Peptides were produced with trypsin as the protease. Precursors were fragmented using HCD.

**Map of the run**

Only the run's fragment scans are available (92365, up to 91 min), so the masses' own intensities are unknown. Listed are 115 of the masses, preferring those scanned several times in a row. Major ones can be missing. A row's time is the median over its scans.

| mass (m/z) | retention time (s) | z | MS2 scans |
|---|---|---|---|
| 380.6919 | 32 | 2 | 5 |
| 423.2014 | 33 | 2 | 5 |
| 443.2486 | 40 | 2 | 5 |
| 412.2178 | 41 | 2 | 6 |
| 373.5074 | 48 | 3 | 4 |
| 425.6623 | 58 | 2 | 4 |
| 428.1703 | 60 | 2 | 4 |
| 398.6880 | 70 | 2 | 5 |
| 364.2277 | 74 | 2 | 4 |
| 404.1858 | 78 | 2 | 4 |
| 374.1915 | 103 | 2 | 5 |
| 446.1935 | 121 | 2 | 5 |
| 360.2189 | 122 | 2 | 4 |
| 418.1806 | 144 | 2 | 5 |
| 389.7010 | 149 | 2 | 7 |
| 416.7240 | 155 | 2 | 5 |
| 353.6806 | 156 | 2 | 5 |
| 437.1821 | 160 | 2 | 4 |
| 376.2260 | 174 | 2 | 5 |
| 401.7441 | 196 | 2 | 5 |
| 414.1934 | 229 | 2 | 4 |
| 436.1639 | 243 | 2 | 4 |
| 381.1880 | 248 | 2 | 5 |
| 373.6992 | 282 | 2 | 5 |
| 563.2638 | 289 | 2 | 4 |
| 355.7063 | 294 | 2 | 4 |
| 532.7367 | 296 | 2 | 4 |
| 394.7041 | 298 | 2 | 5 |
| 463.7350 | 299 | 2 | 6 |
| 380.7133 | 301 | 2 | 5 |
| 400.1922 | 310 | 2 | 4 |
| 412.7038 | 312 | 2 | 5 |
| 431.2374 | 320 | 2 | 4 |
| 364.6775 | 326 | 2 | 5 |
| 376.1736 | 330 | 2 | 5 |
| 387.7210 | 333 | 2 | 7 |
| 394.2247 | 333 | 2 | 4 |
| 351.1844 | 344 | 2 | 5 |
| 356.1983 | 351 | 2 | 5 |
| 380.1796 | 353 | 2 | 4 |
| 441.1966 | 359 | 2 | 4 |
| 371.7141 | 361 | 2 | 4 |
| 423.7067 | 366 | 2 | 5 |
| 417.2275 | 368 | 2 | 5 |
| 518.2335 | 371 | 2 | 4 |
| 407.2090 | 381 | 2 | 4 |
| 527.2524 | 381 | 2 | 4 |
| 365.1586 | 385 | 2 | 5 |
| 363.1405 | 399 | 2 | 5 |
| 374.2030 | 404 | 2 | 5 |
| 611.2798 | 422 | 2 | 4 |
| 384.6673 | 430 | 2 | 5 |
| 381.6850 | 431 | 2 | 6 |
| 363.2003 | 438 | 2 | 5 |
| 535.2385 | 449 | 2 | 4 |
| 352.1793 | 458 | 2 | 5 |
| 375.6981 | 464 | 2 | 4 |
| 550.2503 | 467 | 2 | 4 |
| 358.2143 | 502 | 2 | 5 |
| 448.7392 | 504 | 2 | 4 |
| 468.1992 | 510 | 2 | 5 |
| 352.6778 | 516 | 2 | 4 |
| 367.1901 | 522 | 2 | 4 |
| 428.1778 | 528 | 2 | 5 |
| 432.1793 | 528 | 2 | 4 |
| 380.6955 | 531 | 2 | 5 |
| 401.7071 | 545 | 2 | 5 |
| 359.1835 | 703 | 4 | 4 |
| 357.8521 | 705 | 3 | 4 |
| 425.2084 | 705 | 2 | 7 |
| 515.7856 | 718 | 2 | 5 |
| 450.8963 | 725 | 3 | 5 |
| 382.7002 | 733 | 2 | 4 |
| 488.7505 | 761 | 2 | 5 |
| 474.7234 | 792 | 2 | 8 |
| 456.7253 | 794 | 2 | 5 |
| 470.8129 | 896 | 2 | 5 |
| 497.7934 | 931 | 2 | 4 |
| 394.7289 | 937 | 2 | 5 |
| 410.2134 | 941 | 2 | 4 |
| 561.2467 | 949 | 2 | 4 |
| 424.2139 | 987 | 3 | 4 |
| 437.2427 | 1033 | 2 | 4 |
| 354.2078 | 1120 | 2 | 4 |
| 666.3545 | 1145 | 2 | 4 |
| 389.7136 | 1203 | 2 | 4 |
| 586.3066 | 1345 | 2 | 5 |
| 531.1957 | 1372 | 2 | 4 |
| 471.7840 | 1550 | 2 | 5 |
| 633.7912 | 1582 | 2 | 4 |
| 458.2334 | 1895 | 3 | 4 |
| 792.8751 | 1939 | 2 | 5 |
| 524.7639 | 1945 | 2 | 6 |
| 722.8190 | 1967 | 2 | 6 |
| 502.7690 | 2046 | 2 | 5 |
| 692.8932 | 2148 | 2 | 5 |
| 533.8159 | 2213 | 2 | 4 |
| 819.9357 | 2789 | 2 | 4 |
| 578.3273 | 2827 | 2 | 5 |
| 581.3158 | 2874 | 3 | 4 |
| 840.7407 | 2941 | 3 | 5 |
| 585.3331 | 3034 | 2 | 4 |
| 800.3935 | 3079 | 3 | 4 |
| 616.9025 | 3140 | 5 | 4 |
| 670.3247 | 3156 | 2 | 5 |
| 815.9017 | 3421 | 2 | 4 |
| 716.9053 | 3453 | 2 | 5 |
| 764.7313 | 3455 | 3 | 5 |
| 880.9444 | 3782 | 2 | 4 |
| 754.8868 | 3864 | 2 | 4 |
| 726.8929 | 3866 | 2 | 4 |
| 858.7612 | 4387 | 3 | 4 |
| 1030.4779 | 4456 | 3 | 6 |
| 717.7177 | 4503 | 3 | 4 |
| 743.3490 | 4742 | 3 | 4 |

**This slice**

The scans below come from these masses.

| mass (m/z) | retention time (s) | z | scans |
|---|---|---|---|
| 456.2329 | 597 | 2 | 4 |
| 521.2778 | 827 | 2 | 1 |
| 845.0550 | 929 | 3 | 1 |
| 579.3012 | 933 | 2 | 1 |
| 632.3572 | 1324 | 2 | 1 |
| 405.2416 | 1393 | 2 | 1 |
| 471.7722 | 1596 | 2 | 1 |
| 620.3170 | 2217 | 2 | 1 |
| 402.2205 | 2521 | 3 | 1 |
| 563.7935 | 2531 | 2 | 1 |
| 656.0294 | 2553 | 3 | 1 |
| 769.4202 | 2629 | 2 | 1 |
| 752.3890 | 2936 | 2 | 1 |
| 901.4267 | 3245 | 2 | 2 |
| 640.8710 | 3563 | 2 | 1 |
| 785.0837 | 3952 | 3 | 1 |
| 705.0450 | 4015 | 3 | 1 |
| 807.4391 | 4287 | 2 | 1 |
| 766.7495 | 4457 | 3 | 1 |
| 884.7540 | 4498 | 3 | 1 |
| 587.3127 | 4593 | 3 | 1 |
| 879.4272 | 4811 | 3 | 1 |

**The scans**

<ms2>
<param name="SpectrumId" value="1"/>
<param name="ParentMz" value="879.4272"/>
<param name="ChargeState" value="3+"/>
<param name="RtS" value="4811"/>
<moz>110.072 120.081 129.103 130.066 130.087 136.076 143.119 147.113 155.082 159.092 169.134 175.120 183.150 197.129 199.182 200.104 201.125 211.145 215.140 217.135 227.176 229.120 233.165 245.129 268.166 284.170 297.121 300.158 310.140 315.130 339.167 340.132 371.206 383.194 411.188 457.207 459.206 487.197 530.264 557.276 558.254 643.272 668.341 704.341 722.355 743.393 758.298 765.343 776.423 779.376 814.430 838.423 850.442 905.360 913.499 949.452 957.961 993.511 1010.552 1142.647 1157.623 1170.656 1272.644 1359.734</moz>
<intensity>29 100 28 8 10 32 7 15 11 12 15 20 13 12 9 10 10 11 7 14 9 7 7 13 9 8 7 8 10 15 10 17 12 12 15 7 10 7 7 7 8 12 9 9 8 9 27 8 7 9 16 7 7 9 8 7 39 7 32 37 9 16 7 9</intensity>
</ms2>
Labelled peaks: {"F immonium": 120.081, "y17^2+": 957.961, "y9": 1010.552, "H immonium": 110.072, "y1-18": 129.103, "y7": 814.430, "b4-17": 411.188, "y1": 147.113, "int(PV-28)": 169.134, "b3": 315.130, "int(FP-28)": 217.135, "int(FP)": 245.129, "int(PV)": 197.129, "y3": 371.206, "int(PPDFAD)": 643.272, "b2": 200.104, "int(IS)": 201.125, "int(PPD)": 310.140, "y1-17": 130.087, "int(PVA)": 268.166, "y6": 743.393, "b6-18": 704.341, "y10": 1157.623, "y2": 284.170, "y8": 913.499, "int(ADL)": 300.158, "b6": 722.355, "b5-17": 558.254, "y17-17^2+": 949.452, "int(FPPD)": 457.207, "int(DL)": 229.120, "b5-18": 557.276, "y11": 1272.644, "y9-17": 993.511, "b3-18": 297.121}
First choice: QADLFFPPDFADDFPVAMQISHK (confidence 0.90)

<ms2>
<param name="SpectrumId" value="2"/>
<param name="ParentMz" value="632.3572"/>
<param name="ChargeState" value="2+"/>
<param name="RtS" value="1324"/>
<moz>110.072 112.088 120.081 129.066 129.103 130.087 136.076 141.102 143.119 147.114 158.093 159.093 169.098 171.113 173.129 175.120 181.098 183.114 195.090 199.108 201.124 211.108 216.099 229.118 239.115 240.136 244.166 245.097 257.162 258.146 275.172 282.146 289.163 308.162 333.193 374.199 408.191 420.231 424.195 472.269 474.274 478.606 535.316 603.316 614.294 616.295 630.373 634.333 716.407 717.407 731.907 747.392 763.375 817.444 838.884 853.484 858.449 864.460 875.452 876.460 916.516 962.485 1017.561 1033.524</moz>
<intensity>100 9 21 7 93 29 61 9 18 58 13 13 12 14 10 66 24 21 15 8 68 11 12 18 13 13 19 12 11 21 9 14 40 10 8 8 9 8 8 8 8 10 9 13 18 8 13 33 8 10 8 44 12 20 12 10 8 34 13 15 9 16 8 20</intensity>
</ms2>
Labelled peaks: {"H immonium": 110.072, "y1-18": 129.103, "y1": 147.114, "b6": 634.333, "y1-17": 130.087, "y2-17": 258.146, "b8": 876.460, "b2": 239.115, "b7": 763.375, "y2-18": 257.162, "y2": 275.172, "b8-18": 858.449, "b4": 424.195}
First choice: HTGQPIEIIQK (confidence 0.99)
Probably mixed in: EVASGAPDSLTSK (2+, m/z 631.32): b2 229.118, y7 747.392, y9 875.452, y10 962.485, y11 1033.524

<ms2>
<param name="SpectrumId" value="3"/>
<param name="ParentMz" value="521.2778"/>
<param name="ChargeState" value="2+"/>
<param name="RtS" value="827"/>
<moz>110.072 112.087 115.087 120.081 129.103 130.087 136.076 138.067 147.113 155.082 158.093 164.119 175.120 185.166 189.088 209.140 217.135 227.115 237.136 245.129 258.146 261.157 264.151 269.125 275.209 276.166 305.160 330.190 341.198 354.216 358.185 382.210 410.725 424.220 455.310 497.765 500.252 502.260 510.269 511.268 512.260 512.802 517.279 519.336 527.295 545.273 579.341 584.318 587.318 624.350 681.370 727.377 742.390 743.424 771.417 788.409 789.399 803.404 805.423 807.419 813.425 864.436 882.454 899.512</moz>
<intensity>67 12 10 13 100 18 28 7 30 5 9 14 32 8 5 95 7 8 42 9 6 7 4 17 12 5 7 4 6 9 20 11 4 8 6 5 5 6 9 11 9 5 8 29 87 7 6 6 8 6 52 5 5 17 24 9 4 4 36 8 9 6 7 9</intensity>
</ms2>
Labelled peaks: {"y1-18": 129.103, "a2": 209.140, "H immonium": 110.072, "b2": 237.136, "y7": 805.423, "y1": 147.113, "Y immonium": 136.076, "y1-17": 130.087, "int(PGN)": 269.125, "int(PGNL)": 382.210, "y3": 424.220, "y2": 261.157, "int(PGNLY)": 545.273}
First choice: HVPGNLYNK (confidence 0.99)

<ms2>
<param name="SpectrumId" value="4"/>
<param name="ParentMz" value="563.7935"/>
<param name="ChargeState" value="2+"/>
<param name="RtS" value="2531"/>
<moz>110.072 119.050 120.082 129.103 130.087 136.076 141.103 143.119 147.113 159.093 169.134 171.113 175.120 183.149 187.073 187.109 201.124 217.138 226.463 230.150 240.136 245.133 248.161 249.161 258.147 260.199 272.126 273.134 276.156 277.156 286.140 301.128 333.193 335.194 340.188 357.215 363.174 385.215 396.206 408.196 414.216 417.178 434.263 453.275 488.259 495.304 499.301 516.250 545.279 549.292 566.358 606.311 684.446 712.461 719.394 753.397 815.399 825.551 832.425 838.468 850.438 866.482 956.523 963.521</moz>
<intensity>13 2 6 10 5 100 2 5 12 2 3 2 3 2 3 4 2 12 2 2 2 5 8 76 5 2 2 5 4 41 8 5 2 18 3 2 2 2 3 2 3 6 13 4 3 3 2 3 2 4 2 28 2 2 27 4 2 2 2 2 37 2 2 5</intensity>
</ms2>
Labelled peaks: {"Y immonium": 136.076, "a2": 249.161, "b2": 277.156, "y8": 850.438, "y6": 606.311, "y7": 719.394, "y3": 335.194, "y4": 434.263, "y1": 147.113, "int(LM-28)": 217.138, "y1-18": 129.103, "int(LGD)": 286.140, "y2": 248.161, "int(MLGD)": 417.178, "int(LM)": 245.133, "int(LG-28)": 143.119, "y9": 963.521, "y1-17": 130.087, "int(VS)": 187.109, "y5": 549.292, "int(GDV)": 272.126, "y2-18": 230.150, "b3": 408.196, "y8-18": 832.425, "int(LG)": 171.113}
First choice: YLMLGDVSTK (confidence 0.99)
Probably mixed in: HYLPIEIIK (2+, m/z 563.34): y2 260.199, b2 301.128, b3 414.216, y6 712.461, b6 753.397, y7 825.551, b7 866.482

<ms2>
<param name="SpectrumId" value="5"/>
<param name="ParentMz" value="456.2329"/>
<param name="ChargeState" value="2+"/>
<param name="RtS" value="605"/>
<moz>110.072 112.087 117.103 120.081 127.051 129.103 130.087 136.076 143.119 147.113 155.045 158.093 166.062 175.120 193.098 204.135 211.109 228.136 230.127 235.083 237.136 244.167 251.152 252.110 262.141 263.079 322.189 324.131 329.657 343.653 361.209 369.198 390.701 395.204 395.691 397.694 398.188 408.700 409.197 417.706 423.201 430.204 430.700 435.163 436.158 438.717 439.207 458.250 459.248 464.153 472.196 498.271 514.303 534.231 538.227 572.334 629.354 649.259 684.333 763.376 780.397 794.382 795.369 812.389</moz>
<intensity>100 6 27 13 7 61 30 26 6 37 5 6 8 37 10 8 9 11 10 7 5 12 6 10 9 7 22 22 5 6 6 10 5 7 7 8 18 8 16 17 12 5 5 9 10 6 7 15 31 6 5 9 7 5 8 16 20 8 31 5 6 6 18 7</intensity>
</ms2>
Labelled peaks: {"H immonium": 110.072, "y1-18": 129.103, "y1": 147.113, "y6": 684.333, "y1-17": 130.087, "int(GEH)": 324.131, "y7-17": 795.369, "y7-17^2+": 398.188, "int(GEHV)": 423.201, "b2": 228.136, "b2-17": 211.109, "y4": 498.271, "y2": 262.141, "y7-18^2+": 397.694, "y7": 812.389, "y3": 361.209, "y7-18": 794.382, "b5-17": 534.231}
First choice: VQGEHVDK (confidence 0.99)

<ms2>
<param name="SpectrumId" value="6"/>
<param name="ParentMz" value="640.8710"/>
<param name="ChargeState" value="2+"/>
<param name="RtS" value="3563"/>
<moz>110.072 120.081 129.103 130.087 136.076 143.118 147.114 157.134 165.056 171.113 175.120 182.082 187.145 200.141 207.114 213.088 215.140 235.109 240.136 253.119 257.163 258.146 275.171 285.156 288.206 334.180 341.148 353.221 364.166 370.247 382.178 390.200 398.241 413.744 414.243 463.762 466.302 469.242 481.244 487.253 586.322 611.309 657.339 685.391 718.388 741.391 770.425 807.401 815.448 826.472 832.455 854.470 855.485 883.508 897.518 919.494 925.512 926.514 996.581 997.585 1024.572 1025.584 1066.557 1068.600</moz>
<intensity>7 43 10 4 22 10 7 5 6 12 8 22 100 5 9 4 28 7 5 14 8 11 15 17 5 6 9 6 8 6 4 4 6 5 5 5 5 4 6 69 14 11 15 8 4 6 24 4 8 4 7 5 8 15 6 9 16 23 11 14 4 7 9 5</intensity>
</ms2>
Labelled peaks: {"y6": 770.425, "Y immonium": 136.076, "b3": 285.156, "y7": 883.508, "y5": 657.339, "b2": 171.113, "a2": 143.118, "a3": 257.163, "y1": 175.120, "b4": 398.241, "a4": 370.247}
First choice: LGNLLLGYYVR (confidence 0.50) / IGNLLLGYYVR (confidence 0.50)

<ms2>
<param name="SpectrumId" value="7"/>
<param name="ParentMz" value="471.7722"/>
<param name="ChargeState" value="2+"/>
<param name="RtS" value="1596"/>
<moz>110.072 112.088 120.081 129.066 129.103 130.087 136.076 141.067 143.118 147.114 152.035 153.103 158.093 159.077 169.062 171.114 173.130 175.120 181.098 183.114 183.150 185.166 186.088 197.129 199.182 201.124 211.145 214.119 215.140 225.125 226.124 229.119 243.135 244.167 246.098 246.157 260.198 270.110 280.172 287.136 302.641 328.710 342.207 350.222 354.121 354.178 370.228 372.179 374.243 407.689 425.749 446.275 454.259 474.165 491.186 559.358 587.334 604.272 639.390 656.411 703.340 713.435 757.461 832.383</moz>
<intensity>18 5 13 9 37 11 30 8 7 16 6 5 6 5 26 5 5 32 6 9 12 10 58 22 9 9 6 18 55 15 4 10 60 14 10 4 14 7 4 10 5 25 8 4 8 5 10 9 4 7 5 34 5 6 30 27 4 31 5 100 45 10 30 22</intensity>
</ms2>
Labelled peaks: {"y6": 656.411, "b2": 186.088, "y4": 446.275, "y1": 175.120, "y7": 757.461, "y5": 559.358, "b2-17": 169.062, "y6^2+": 328.710, "b3": 287.136, "y7-18^2+": 370.228, "b3-17": 270.110, "a2": 158.093, "R-17 immonium": 112.088, "y6-17": 639.390, "y2": 246.157}
First choice: GQTPLSLAR (confidence 0.99)

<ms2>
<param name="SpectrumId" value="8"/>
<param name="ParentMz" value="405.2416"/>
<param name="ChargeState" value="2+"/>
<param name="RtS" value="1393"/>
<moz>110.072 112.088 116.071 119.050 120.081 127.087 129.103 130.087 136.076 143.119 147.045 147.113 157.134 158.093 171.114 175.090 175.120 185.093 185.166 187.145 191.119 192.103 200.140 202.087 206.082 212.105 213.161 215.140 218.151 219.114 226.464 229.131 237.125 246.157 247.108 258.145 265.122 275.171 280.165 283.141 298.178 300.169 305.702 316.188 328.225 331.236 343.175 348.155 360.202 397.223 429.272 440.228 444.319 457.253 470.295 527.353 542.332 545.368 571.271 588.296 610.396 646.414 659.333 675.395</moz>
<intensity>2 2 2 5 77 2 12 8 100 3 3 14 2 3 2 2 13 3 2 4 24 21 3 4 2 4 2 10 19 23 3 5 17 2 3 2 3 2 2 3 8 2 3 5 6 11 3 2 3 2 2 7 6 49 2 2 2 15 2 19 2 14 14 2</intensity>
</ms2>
Labelled peaks: {"Y immonium": 136.076, "y2": 218.151, "a2": 237.125, "y5": 545.368, "y1": 147.113, "y6": 646.414, "y1-18": 129.103, "y3": 331.236, "int(TTL-18)": 298.178, "y1-17": 130.087, "int(TLL)": 328.225, "y4": 444.319, "int(TTL)": 316.188, "y2-18": 200.140, "b2": 265.122, "b2-18": 247.108, "int(TTLL)": 429.272, "y5-18": 527.353, "b3-18": 348.155}
First choice: YTTLLAK (confidence 0.99)

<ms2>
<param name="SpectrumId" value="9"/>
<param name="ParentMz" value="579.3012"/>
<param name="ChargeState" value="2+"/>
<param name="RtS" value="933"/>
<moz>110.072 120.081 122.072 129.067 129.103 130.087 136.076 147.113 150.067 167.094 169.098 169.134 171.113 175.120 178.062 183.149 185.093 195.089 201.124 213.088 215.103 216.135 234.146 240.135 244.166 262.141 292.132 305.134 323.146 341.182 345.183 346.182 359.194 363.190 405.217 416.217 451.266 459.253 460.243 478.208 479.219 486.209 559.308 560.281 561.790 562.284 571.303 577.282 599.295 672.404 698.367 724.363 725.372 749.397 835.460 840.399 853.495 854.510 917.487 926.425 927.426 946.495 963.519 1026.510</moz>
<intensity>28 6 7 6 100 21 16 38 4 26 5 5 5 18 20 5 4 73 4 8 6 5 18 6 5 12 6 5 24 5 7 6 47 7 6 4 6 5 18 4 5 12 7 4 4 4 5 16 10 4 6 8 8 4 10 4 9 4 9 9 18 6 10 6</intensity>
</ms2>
Labelled peaks: {"y1-18": 129.103, "b2": 195.089, "y3": 359.194, "y1": 147.113, "H immonium": 110.072, "a2": 167.094, "b3": 323.146, "y1-17": 130.087, "y4": 460.243, "Y immonium": 136.076, "y2": 262.141, "b4": 486.209, "y7": 835.460, "y8": 963.519, "b5": 599.295, "int(PD)": 213.088, "y5": 559.308, "int(QY)": 292.132, "b6": 698.367, "int(QYI)": 405.217, "y8-17": 946.495, "b3-18": 305.134, "a5": 571.303, "y3-18": 341.182, "y6": 672.404, "int(PD-28)": 185.093, "int(VT)": 201.124}
First choice: GHQYIVTPDK (confidence 0.99)

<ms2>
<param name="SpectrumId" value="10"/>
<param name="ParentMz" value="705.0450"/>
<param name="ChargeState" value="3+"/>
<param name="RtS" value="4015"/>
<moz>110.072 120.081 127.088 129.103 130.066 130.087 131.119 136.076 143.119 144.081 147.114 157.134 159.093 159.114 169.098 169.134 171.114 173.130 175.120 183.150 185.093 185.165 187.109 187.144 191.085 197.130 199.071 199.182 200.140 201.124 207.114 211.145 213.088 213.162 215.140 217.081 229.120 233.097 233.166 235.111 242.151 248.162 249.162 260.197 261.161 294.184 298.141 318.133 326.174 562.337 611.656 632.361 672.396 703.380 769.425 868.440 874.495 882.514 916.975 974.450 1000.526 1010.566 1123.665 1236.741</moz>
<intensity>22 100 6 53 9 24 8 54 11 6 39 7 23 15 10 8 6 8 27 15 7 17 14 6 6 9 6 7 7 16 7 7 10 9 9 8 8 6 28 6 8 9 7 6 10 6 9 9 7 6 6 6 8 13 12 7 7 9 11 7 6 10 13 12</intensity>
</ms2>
Labelled peaks: {"y1-18": 129.103, "y1": 147.114, "y1-17": 130.087, "H immonium": 110.072, "y3^2+": 159.114, "b2": 187.109, "y10": 1123.665, "y7": 769.425, "y11": 1236.741, "y9": 1010.566, "b2-18": 169.098, "y8": 882.514, "b3-18": 298.141, "int(SET)": 318.133, "y10^2+": 562.337, "y6": 632.361}
First choice: VSETMESIILQLHDISAVK (confidence 0.99)

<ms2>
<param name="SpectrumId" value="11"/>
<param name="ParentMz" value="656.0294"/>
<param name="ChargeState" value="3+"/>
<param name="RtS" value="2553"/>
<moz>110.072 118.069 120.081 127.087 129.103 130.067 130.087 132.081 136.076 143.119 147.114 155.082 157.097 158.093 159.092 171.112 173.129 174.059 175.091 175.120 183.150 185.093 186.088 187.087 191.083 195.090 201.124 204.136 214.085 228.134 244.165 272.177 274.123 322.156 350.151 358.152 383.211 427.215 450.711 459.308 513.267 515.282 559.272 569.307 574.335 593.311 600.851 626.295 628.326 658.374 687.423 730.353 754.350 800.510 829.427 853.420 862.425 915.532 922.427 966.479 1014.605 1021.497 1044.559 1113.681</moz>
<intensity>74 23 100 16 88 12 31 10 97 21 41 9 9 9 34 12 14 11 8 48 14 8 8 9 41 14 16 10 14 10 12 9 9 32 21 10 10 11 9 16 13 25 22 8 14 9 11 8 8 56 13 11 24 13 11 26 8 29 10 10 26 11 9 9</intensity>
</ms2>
Labelled peaks: {"H immonium": 110.072, "y1": 175.120, "y8": 915.532, "y9": 1014.605, "b8": 853.420, "b7": 754.350, "b3-17": 350.151, "y4": 459.308, "y5": 574.335, "y7": 800.510, "y6": 687.423, "b8^2+": 427.215, "y10": 1113.681, "y1-17": 158.093, "b6": 626.295}
First choice: TQHTSAQVVVDLLDVGKR (confidence 0.99)

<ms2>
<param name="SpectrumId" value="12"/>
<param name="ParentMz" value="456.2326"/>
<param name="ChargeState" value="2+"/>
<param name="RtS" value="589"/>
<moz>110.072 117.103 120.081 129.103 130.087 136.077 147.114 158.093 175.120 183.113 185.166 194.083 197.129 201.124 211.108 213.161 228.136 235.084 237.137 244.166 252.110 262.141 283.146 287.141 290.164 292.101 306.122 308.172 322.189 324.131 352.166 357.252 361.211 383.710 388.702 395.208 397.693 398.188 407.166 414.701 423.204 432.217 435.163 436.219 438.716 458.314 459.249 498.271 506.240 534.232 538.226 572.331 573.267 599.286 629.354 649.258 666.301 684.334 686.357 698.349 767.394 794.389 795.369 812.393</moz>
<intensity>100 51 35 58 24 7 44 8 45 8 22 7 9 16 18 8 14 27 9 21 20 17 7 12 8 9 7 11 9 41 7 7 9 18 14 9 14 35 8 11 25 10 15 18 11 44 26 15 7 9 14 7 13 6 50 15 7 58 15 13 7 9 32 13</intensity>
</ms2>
The same precursor as scan 5 and at about the same time. The peaks in common include scan 5's b2, y1, y2, y3, y4, y6 and y7.
Labelled peaks: {"H immonium": 110.072, "y1-18": 129.103, "y6": 684.334, "y1": 147.114, "int(GEH)": 324.131, "y7-17^2+": 398.188, "y7-17": 795.369, "int(GEHV)": 423.204, "y1-17": 130.087, "b2-17": 211.108, "y2": 262.141, "y4": 498.271, "y7-18^2+": 397.693, "b2": 228.136, "y7": 812.393, "y3": 361.211, "b5-17": 534.232, "y7-18": 794.389, "int(GEH-18)": 306.122, "int(HVD)": 352.166}
First choice: VQGEHVDK (confidence 0.99)

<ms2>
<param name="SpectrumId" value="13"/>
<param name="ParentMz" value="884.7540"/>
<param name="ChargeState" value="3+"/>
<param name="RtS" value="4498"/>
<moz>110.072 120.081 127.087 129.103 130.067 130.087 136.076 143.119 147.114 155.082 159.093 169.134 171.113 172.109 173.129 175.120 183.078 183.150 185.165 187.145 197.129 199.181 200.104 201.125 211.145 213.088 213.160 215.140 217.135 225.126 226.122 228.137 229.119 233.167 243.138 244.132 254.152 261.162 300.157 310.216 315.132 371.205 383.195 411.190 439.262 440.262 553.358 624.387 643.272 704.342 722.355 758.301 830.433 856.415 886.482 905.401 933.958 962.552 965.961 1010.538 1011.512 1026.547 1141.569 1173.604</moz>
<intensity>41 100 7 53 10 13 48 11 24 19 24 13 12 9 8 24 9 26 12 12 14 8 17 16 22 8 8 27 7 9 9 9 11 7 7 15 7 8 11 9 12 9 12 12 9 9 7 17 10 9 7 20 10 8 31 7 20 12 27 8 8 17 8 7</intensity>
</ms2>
Labelled peaks: {"F immonium": 120.081, "y1-18": 129.103, "H immonium": 110.072, "y17^2+": 965.961, "y1": 147.114, "b2": 200.104, "y9": 1026.547, "y1-17": 130.087, "b3": 315.132, "b4-17": 411.190, "int(ADL)": 300.157, "int(PPDFAD)": 643.272, "a2": 172.109, "b2-17": 183.078, "b6-18": 704.342, "y3": 371.205, "b6": 722.355}
First choice: QADLFFPPDFADDFPVSMQISHK (confidence 0.80) / QADLFFPPDFADDFPVAM[Oxidation]QISHK (confidence 0.05)

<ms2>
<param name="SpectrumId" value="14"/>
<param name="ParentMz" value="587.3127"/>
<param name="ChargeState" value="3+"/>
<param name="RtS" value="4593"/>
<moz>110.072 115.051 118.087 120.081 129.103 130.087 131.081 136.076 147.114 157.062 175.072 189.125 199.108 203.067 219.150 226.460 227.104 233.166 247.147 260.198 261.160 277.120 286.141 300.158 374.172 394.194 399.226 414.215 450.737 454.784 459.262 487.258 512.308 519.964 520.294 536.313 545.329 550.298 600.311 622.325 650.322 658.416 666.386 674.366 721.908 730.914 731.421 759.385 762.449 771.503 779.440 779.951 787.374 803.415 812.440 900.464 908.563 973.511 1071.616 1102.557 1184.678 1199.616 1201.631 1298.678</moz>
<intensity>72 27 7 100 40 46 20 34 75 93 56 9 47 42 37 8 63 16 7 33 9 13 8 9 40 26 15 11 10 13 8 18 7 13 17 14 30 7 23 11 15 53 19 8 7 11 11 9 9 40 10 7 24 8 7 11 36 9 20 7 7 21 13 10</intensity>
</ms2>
Labelled peaks: {"F immonium": 120.081, "y1": 147.114, "H immonium": 110.072, "int(PE)": 227.104, "a2": 175.072, "y6": 658.416, "int(PE-28)": 199.108, "y1-17": 130.087, "b2": 203.067, "y1-18": 129.103, "int(PEF)": 374.172, "y7": 771.503, "y8": 908.563, "Y immonium": 136.076, "y2": 260.198, "y5": 545.329, "y9": 1071.616, "y11^2+": 666.386, "int(PEFL)": 487.258, "y13^3+ iso1": 520.294, "int(FL-28)": 233.166, "int(LGEV)": 399.226, "int(PEFLY)": 650.322, "y9^2+": 536.313, "int(EF)": 277.120, "y8^2+": 454.784, "y13^3+": 519.964, "y12^2+ iso1": 731.421, "int(LYH)": 414.215, "y12^2+": 730.914, "y13^2+": 779.440, "int(FL)": 261.160, "int(LGE)": 300.158, "int(GEV)": 286.141, "y12-18^2+": 721.908}
First choice: SDPEFLYHILGEVIK (confidence 0.99)

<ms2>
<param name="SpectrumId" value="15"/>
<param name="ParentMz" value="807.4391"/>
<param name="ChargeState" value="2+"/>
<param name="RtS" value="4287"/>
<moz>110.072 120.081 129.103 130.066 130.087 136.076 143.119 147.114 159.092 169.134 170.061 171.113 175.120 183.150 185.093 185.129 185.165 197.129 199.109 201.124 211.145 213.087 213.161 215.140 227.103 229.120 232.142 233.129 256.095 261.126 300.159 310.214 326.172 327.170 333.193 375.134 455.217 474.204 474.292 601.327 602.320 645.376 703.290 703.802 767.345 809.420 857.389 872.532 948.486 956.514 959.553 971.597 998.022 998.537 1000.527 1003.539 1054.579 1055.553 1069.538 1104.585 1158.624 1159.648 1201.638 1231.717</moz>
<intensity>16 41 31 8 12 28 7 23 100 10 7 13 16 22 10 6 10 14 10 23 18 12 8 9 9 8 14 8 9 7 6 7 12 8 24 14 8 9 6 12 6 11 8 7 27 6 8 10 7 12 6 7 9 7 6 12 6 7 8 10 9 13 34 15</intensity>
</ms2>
Labelled peaks: {"y1-18": 129.103, "y1": 147.114, "y11": 1159.648, "b3": 326.172, "y1-17": 130.087, "b2": 213.087, "a2": 185.093, "b4": 455.217, "b8": 857.389, "y9": 959.553, "y4": 474.292}
First choice: DPLESIDSGLLVVEK (confidence 0.90)

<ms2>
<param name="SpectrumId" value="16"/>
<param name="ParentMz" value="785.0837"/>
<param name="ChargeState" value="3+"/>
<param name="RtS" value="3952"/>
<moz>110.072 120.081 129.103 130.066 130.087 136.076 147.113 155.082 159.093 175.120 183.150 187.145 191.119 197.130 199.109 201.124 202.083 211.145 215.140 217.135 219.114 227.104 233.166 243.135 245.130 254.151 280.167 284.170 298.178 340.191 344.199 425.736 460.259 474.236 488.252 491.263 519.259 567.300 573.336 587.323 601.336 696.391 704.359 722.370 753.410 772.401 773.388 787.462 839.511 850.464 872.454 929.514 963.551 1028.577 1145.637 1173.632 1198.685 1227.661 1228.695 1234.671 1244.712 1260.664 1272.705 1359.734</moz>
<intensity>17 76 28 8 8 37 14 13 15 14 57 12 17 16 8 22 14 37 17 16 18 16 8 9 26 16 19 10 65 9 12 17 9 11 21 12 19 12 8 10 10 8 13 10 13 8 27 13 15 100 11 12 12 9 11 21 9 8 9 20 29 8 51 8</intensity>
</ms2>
Labelled peaks: {"y8": 850.464, "F immonium": 120.081, "Y immonium": 136.076, "y1-18": 129.103, "int(PGVYA)": 488.252, "y12": 1234.671, "b5": 519.259, "b2": 219.114, "y8^2+": 425.736, "a2": 191.119, "H immonium": 110.072, "int(VPG)": 254.151, "y1": 147.113, "y7": 753.410, "int(PGPMLA)": 567.300, "y9": 963.551, "a5": 491.263, "int(PGVYAI)": 601.336, "y2": 284.170, "y1-17": 130.087, "y6": 696.391, "b8": 772.401}
First choice: FASNVPGVYAIGDVIPGPMLAHK (confidence 0.90)

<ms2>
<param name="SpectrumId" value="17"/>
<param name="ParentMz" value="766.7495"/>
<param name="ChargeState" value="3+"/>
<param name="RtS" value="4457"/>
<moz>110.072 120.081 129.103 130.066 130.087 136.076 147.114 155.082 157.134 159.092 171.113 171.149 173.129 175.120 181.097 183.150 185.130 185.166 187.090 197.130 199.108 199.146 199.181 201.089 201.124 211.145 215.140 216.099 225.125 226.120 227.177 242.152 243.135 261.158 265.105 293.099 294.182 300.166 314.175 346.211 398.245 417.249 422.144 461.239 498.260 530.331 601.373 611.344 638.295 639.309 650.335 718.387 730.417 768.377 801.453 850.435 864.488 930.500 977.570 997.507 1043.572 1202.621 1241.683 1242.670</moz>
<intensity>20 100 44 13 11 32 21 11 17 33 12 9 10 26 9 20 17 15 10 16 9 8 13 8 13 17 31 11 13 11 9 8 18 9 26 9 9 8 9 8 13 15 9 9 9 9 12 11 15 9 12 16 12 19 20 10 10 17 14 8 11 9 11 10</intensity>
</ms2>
Labelled peaks: {"y1-18": 129.103, "W immonium": 159.092, "y1": 147.114, "y8": 801.453, "y9": 930.500, "b2": 185.130, "a2": 157.134, "y4": 417.249, "y6": 601.373, "y7": 730.417, "y10": 1043.572, "y12": 1241.683, "b6-18": 611.344, "y1-17": 130.087, "b3": 314.175, "b5-18": 498.260, "y5": 530.331, "y3": 346.211}
First choice: LAETTILWEPTLEAEALAAQK (confidence 0.99)

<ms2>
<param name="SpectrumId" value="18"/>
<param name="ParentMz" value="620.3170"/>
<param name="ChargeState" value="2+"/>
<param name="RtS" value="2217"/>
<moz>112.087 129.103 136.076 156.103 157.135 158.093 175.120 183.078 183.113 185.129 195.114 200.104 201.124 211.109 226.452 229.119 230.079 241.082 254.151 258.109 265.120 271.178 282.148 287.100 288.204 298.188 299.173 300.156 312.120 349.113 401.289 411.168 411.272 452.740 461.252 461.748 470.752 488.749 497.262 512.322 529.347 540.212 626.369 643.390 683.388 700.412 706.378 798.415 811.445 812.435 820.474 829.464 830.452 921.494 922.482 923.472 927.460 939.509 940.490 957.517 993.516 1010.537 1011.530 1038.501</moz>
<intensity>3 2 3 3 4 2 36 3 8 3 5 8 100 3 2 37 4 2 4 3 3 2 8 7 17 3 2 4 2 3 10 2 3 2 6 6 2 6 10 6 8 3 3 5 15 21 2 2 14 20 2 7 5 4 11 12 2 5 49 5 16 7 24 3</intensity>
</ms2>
Labelled peaks: {"a2": 201.124, "y8": 940.490, "b2": 229.119, "y1": 175.120, "y9": 1011.530, "y7": 812.435, "y2": 288.204, "y9-18": 993.516, "y6": 683.388, "y8-17": 923.472, "y8-18": 922.482, "y3": 401.289, "y9-18^2+": 497.262, "int(AQ)": 200.104, "b3-18": 282.148, "y4": 512.322, "y8-18^2+": 461.748, "int(LA-28)": 157.135, "b3": 300.156, "int(QE)": 258.109, "R-17 immonium": 112.087, "b2-18": 211.109, "int(LA)": 185.129, "y5": 626.369, "y1-17": 158.093, "y8^2+": 470.752, "y2-17": 271.178}
First choice: DLAQEGNE[Dehydrated]IIR (confidence 0.90)

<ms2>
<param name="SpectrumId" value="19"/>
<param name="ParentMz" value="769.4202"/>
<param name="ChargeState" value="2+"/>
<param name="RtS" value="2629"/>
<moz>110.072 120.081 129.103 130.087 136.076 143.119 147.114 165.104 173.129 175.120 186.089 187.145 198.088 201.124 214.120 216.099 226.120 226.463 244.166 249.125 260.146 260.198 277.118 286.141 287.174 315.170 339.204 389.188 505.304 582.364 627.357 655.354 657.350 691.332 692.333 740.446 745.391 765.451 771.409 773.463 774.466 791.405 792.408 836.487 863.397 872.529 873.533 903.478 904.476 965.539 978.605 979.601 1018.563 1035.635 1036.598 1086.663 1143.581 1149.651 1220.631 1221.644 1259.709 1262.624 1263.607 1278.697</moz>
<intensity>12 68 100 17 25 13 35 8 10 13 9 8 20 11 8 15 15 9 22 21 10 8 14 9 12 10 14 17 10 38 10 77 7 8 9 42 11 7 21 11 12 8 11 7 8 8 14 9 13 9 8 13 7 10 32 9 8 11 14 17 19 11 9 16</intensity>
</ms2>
Labelled peaks: {"y1-18": 129.103, "F immonium": 120.081, "y1": 147.114, "y1-17": 130.087, "b3": 389.188, "y12": 1278.697, "y11": 1149.651, "b2": 260.146, "y5": 505.304, "y9": 965.539, "y10-18": 1018.563, "y7": 765.451, "y8": 836.487}
First choice: MKEIAEAFLGTTVK (confidence 0.99)

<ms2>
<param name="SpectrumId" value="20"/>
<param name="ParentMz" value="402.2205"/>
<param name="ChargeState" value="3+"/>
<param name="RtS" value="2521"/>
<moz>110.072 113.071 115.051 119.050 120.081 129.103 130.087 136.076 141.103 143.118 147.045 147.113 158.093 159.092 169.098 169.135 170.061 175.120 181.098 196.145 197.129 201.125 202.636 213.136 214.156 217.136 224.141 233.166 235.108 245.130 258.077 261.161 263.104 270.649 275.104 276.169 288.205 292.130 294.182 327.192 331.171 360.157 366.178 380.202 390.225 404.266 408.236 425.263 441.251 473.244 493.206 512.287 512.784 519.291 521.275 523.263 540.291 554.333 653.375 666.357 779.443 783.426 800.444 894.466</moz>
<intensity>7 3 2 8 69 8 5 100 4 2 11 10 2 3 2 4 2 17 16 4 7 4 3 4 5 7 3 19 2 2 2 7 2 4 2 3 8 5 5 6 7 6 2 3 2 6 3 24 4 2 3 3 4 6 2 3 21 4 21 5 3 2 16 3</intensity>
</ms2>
Labelled peaks: {"Y immonium": 136.076, "F immonium": 120.081, "y3": 425.263, "y5": 653.375, "y4": 540.291, "int(LF-28)": 233.166, "y1": 175.120, "y6": 800.444, "y2": 288.205, "H immonium": 110.072, "int(LF)": 261.161, "y5^2+": 327.192, "b2": 292.130, "y3^2+": 213.136, "y8-17^2+": 512.784, "y4^2+": 270.649, "y8-18^2+": 512.287, "y3-17": 408.236, "y4-17": 523.263, "b2-17": 275.104, "y1-17": 158.093, "int(LDH)": 366.178}
First choice: YQLFLDHLR (confidence 0.99)

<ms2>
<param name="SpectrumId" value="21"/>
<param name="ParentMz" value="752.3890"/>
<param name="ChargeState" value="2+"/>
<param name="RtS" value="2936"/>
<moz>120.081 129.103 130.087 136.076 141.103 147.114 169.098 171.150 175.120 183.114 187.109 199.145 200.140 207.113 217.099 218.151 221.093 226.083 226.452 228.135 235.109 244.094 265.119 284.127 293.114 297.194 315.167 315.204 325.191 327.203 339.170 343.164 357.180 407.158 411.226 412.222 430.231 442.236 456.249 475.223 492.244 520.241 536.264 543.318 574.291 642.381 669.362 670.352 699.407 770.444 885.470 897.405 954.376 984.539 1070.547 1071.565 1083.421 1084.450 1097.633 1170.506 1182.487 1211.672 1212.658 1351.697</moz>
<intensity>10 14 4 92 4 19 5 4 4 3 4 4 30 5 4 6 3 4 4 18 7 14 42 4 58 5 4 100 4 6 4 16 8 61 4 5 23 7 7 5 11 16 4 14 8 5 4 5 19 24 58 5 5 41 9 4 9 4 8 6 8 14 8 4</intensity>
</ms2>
Labelled peaks: {"y3": 315.204, "Y immonium": 136.076, "b3": 407.158, "b2": 293.114, "y9": 885.470, "a2": 265.119, "y10": 984.539, "y2-18": 200.140, "y8": 770.444, "y4": 430.231, "y7": 699.407, "y1": 147.114, "int(NL)": 228.135, "b4": 520.241, "int(VDAG)": 343.164, "y1-18": 129.103, "int(EN)": 244.094, "y12": 1211.672, "y5": 543.318, "a4": 492.244, "int(ENL)": 357.180, "y11": 1097.633, "int(ENLV)": 456.249, "y2": 218.151, "int(NLV)": 327.203, "int(PA)": 169.098, "y6": 642.381, "y3-18": 297.194, "y4-18": 412.222, "y1-17": 130.087, "int(PA-28)": 141.103, "int(ENL-18)": 339.170, "int(EN-18)": 226.083, "int(DPA)": 284.127}
First choice: YENLVDAGVIDPAK (confidence 0.99)

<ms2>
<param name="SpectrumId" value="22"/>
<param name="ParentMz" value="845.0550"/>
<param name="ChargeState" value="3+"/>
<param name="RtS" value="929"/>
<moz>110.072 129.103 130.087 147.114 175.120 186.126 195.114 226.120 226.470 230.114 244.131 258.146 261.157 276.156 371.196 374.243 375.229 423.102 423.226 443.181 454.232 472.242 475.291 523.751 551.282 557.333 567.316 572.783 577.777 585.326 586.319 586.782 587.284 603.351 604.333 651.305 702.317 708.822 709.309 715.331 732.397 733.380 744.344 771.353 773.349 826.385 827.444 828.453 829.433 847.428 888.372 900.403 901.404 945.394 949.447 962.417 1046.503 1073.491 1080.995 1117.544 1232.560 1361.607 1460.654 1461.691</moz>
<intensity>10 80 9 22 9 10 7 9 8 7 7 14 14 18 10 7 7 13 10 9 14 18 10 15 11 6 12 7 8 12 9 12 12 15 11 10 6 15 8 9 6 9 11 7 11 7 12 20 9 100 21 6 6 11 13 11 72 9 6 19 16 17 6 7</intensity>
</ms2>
Labelled peaks: {"y1-18": 129.103, "y9": 1046.503, "y1": 147.114, "b8": 888.372, "y10": 1117.544, "int(KVED)": 472.242, "y2": 276.156, "y12": 1361.607, "y11": 1232.560, "y9^2+": 523.751, "b13^2+": 708.822, "y2-18": 258.146, "y8": 949.447, "b11^2+ iso1": 587.284, "b11^2+": 586.782, "b7": 773.349, "b14^2+": 744.344, "b9": 945.394, "y5": 604.333, "b12^2+": 651.305, "int(GK)": 186.126, "y1-17": 130.087, "y5-18": 586.319, "y6": 733.380, "b10": 1073.491, "b2-18": 226.120, "b4-17": 443.181, "b11-18^2+": 577.777, "y3": 375.229, "int(TQ)": 230.114, "b2": 244.131, "y20^2+": 1080.995, "b6": 702.317, "y13": 1460.654}
First choice: KDESQNADGKVEDAPSEETQVEK (confidence 0.99)

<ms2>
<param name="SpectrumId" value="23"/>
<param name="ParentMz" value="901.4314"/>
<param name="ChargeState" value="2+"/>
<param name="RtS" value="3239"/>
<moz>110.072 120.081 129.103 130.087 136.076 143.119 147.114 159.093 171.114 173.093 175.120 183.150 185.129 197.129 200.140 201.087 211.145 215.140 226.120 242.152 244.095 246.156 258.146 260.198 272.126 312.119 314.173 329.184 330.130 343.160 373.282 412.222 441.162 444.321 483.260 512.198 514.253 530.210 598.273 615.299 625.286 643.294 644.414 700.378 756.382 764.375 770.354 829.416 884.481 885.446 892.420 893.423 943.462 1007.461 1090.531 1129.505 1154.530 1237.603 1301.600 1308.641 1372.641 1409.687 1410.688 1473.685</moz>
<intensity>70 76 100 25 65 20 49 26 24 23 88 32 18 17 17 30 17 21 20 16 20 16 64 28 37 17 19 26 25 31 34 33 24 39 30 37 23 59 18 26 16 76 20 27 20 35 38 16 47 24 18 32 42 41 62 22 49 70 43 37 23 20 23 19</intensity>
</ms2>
Labelled peaks: {"y1": 175.120, "F immonium": 120.081, "y11-64": 1237.603, "b3": 258.146, "y10-64": 1090.531, "y10": 1154.530, "y11": 1301.600, "y9-64": 943.462, "y9": 1007.461, "y12-64": 1308.641, "y7": 764.375, "b5-18": 412.222, "y8": 893.423, "b6-18": 483.260, "y7-64": 700.378, "b4": 329.184, "y12": 1372.641, "y13-64 iso1": 1410.688, "y13-64": 1409.687, "y13": 1473.685, "y2": 246.156, "y8-64": 829.416, "int(GLA)": 242.152}
First choice: SGLATAFFNEGNM[Oxidation]SLAR (confidence 0.99)

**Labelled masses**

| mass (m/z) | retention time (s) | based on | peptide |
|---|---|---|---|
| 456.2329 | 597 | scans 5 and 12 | VQGEHVDK |
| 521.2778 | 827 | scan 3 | HVPGNLYNK |
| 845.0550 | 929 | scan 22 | KDESQNADGKVEDAPSEETQVEK |
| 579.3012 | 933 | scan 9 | GHQYIVTPDK |
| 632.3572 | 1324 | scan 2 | HTGQPIEIIQK |
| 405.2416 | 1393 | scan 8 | YTTLLAK |
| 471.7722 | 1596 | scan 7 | GQTPLSLAR |
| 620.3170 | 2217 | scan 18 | DLAQEGNE[Dehydrated]IIR |
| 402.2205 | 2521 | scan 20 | YQLFLDHLR |
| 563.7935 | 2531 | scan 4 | YLMLGDVSTK |
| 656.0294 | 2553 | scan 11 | TQHTSAQVVVDLLDVGKR |
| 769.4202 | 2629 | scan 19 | MKEIAEAFLGTTVK |
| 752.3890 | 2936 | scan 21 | YENLVDAGVIDPAK |
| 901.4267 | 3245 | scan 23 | SGLATAFFNEGNM[Oxidation]SLAR |
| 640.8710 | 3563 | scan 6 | LGNLLLGYYVR (I or L uncertain) |
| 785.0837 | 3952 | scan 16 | FASNVPGVYAIGDVIPGPMLAHK |
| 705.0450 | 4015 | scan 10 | VSETMESIILQLHDISAVK |
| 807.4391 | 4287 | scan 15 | DPLESIDSGLLVVEK |
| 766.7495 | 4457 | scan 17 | LAETTILWEPTLEAEALAAQK |
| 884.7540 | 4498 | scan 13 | QADLFFPPDFADDFPVSMQISHK (uncertain) |
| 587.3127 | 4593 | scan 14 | SDPEFLYHILGEVIK |
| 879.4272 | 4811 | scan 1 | QADLFFPPDFADDFPVAMQISHK |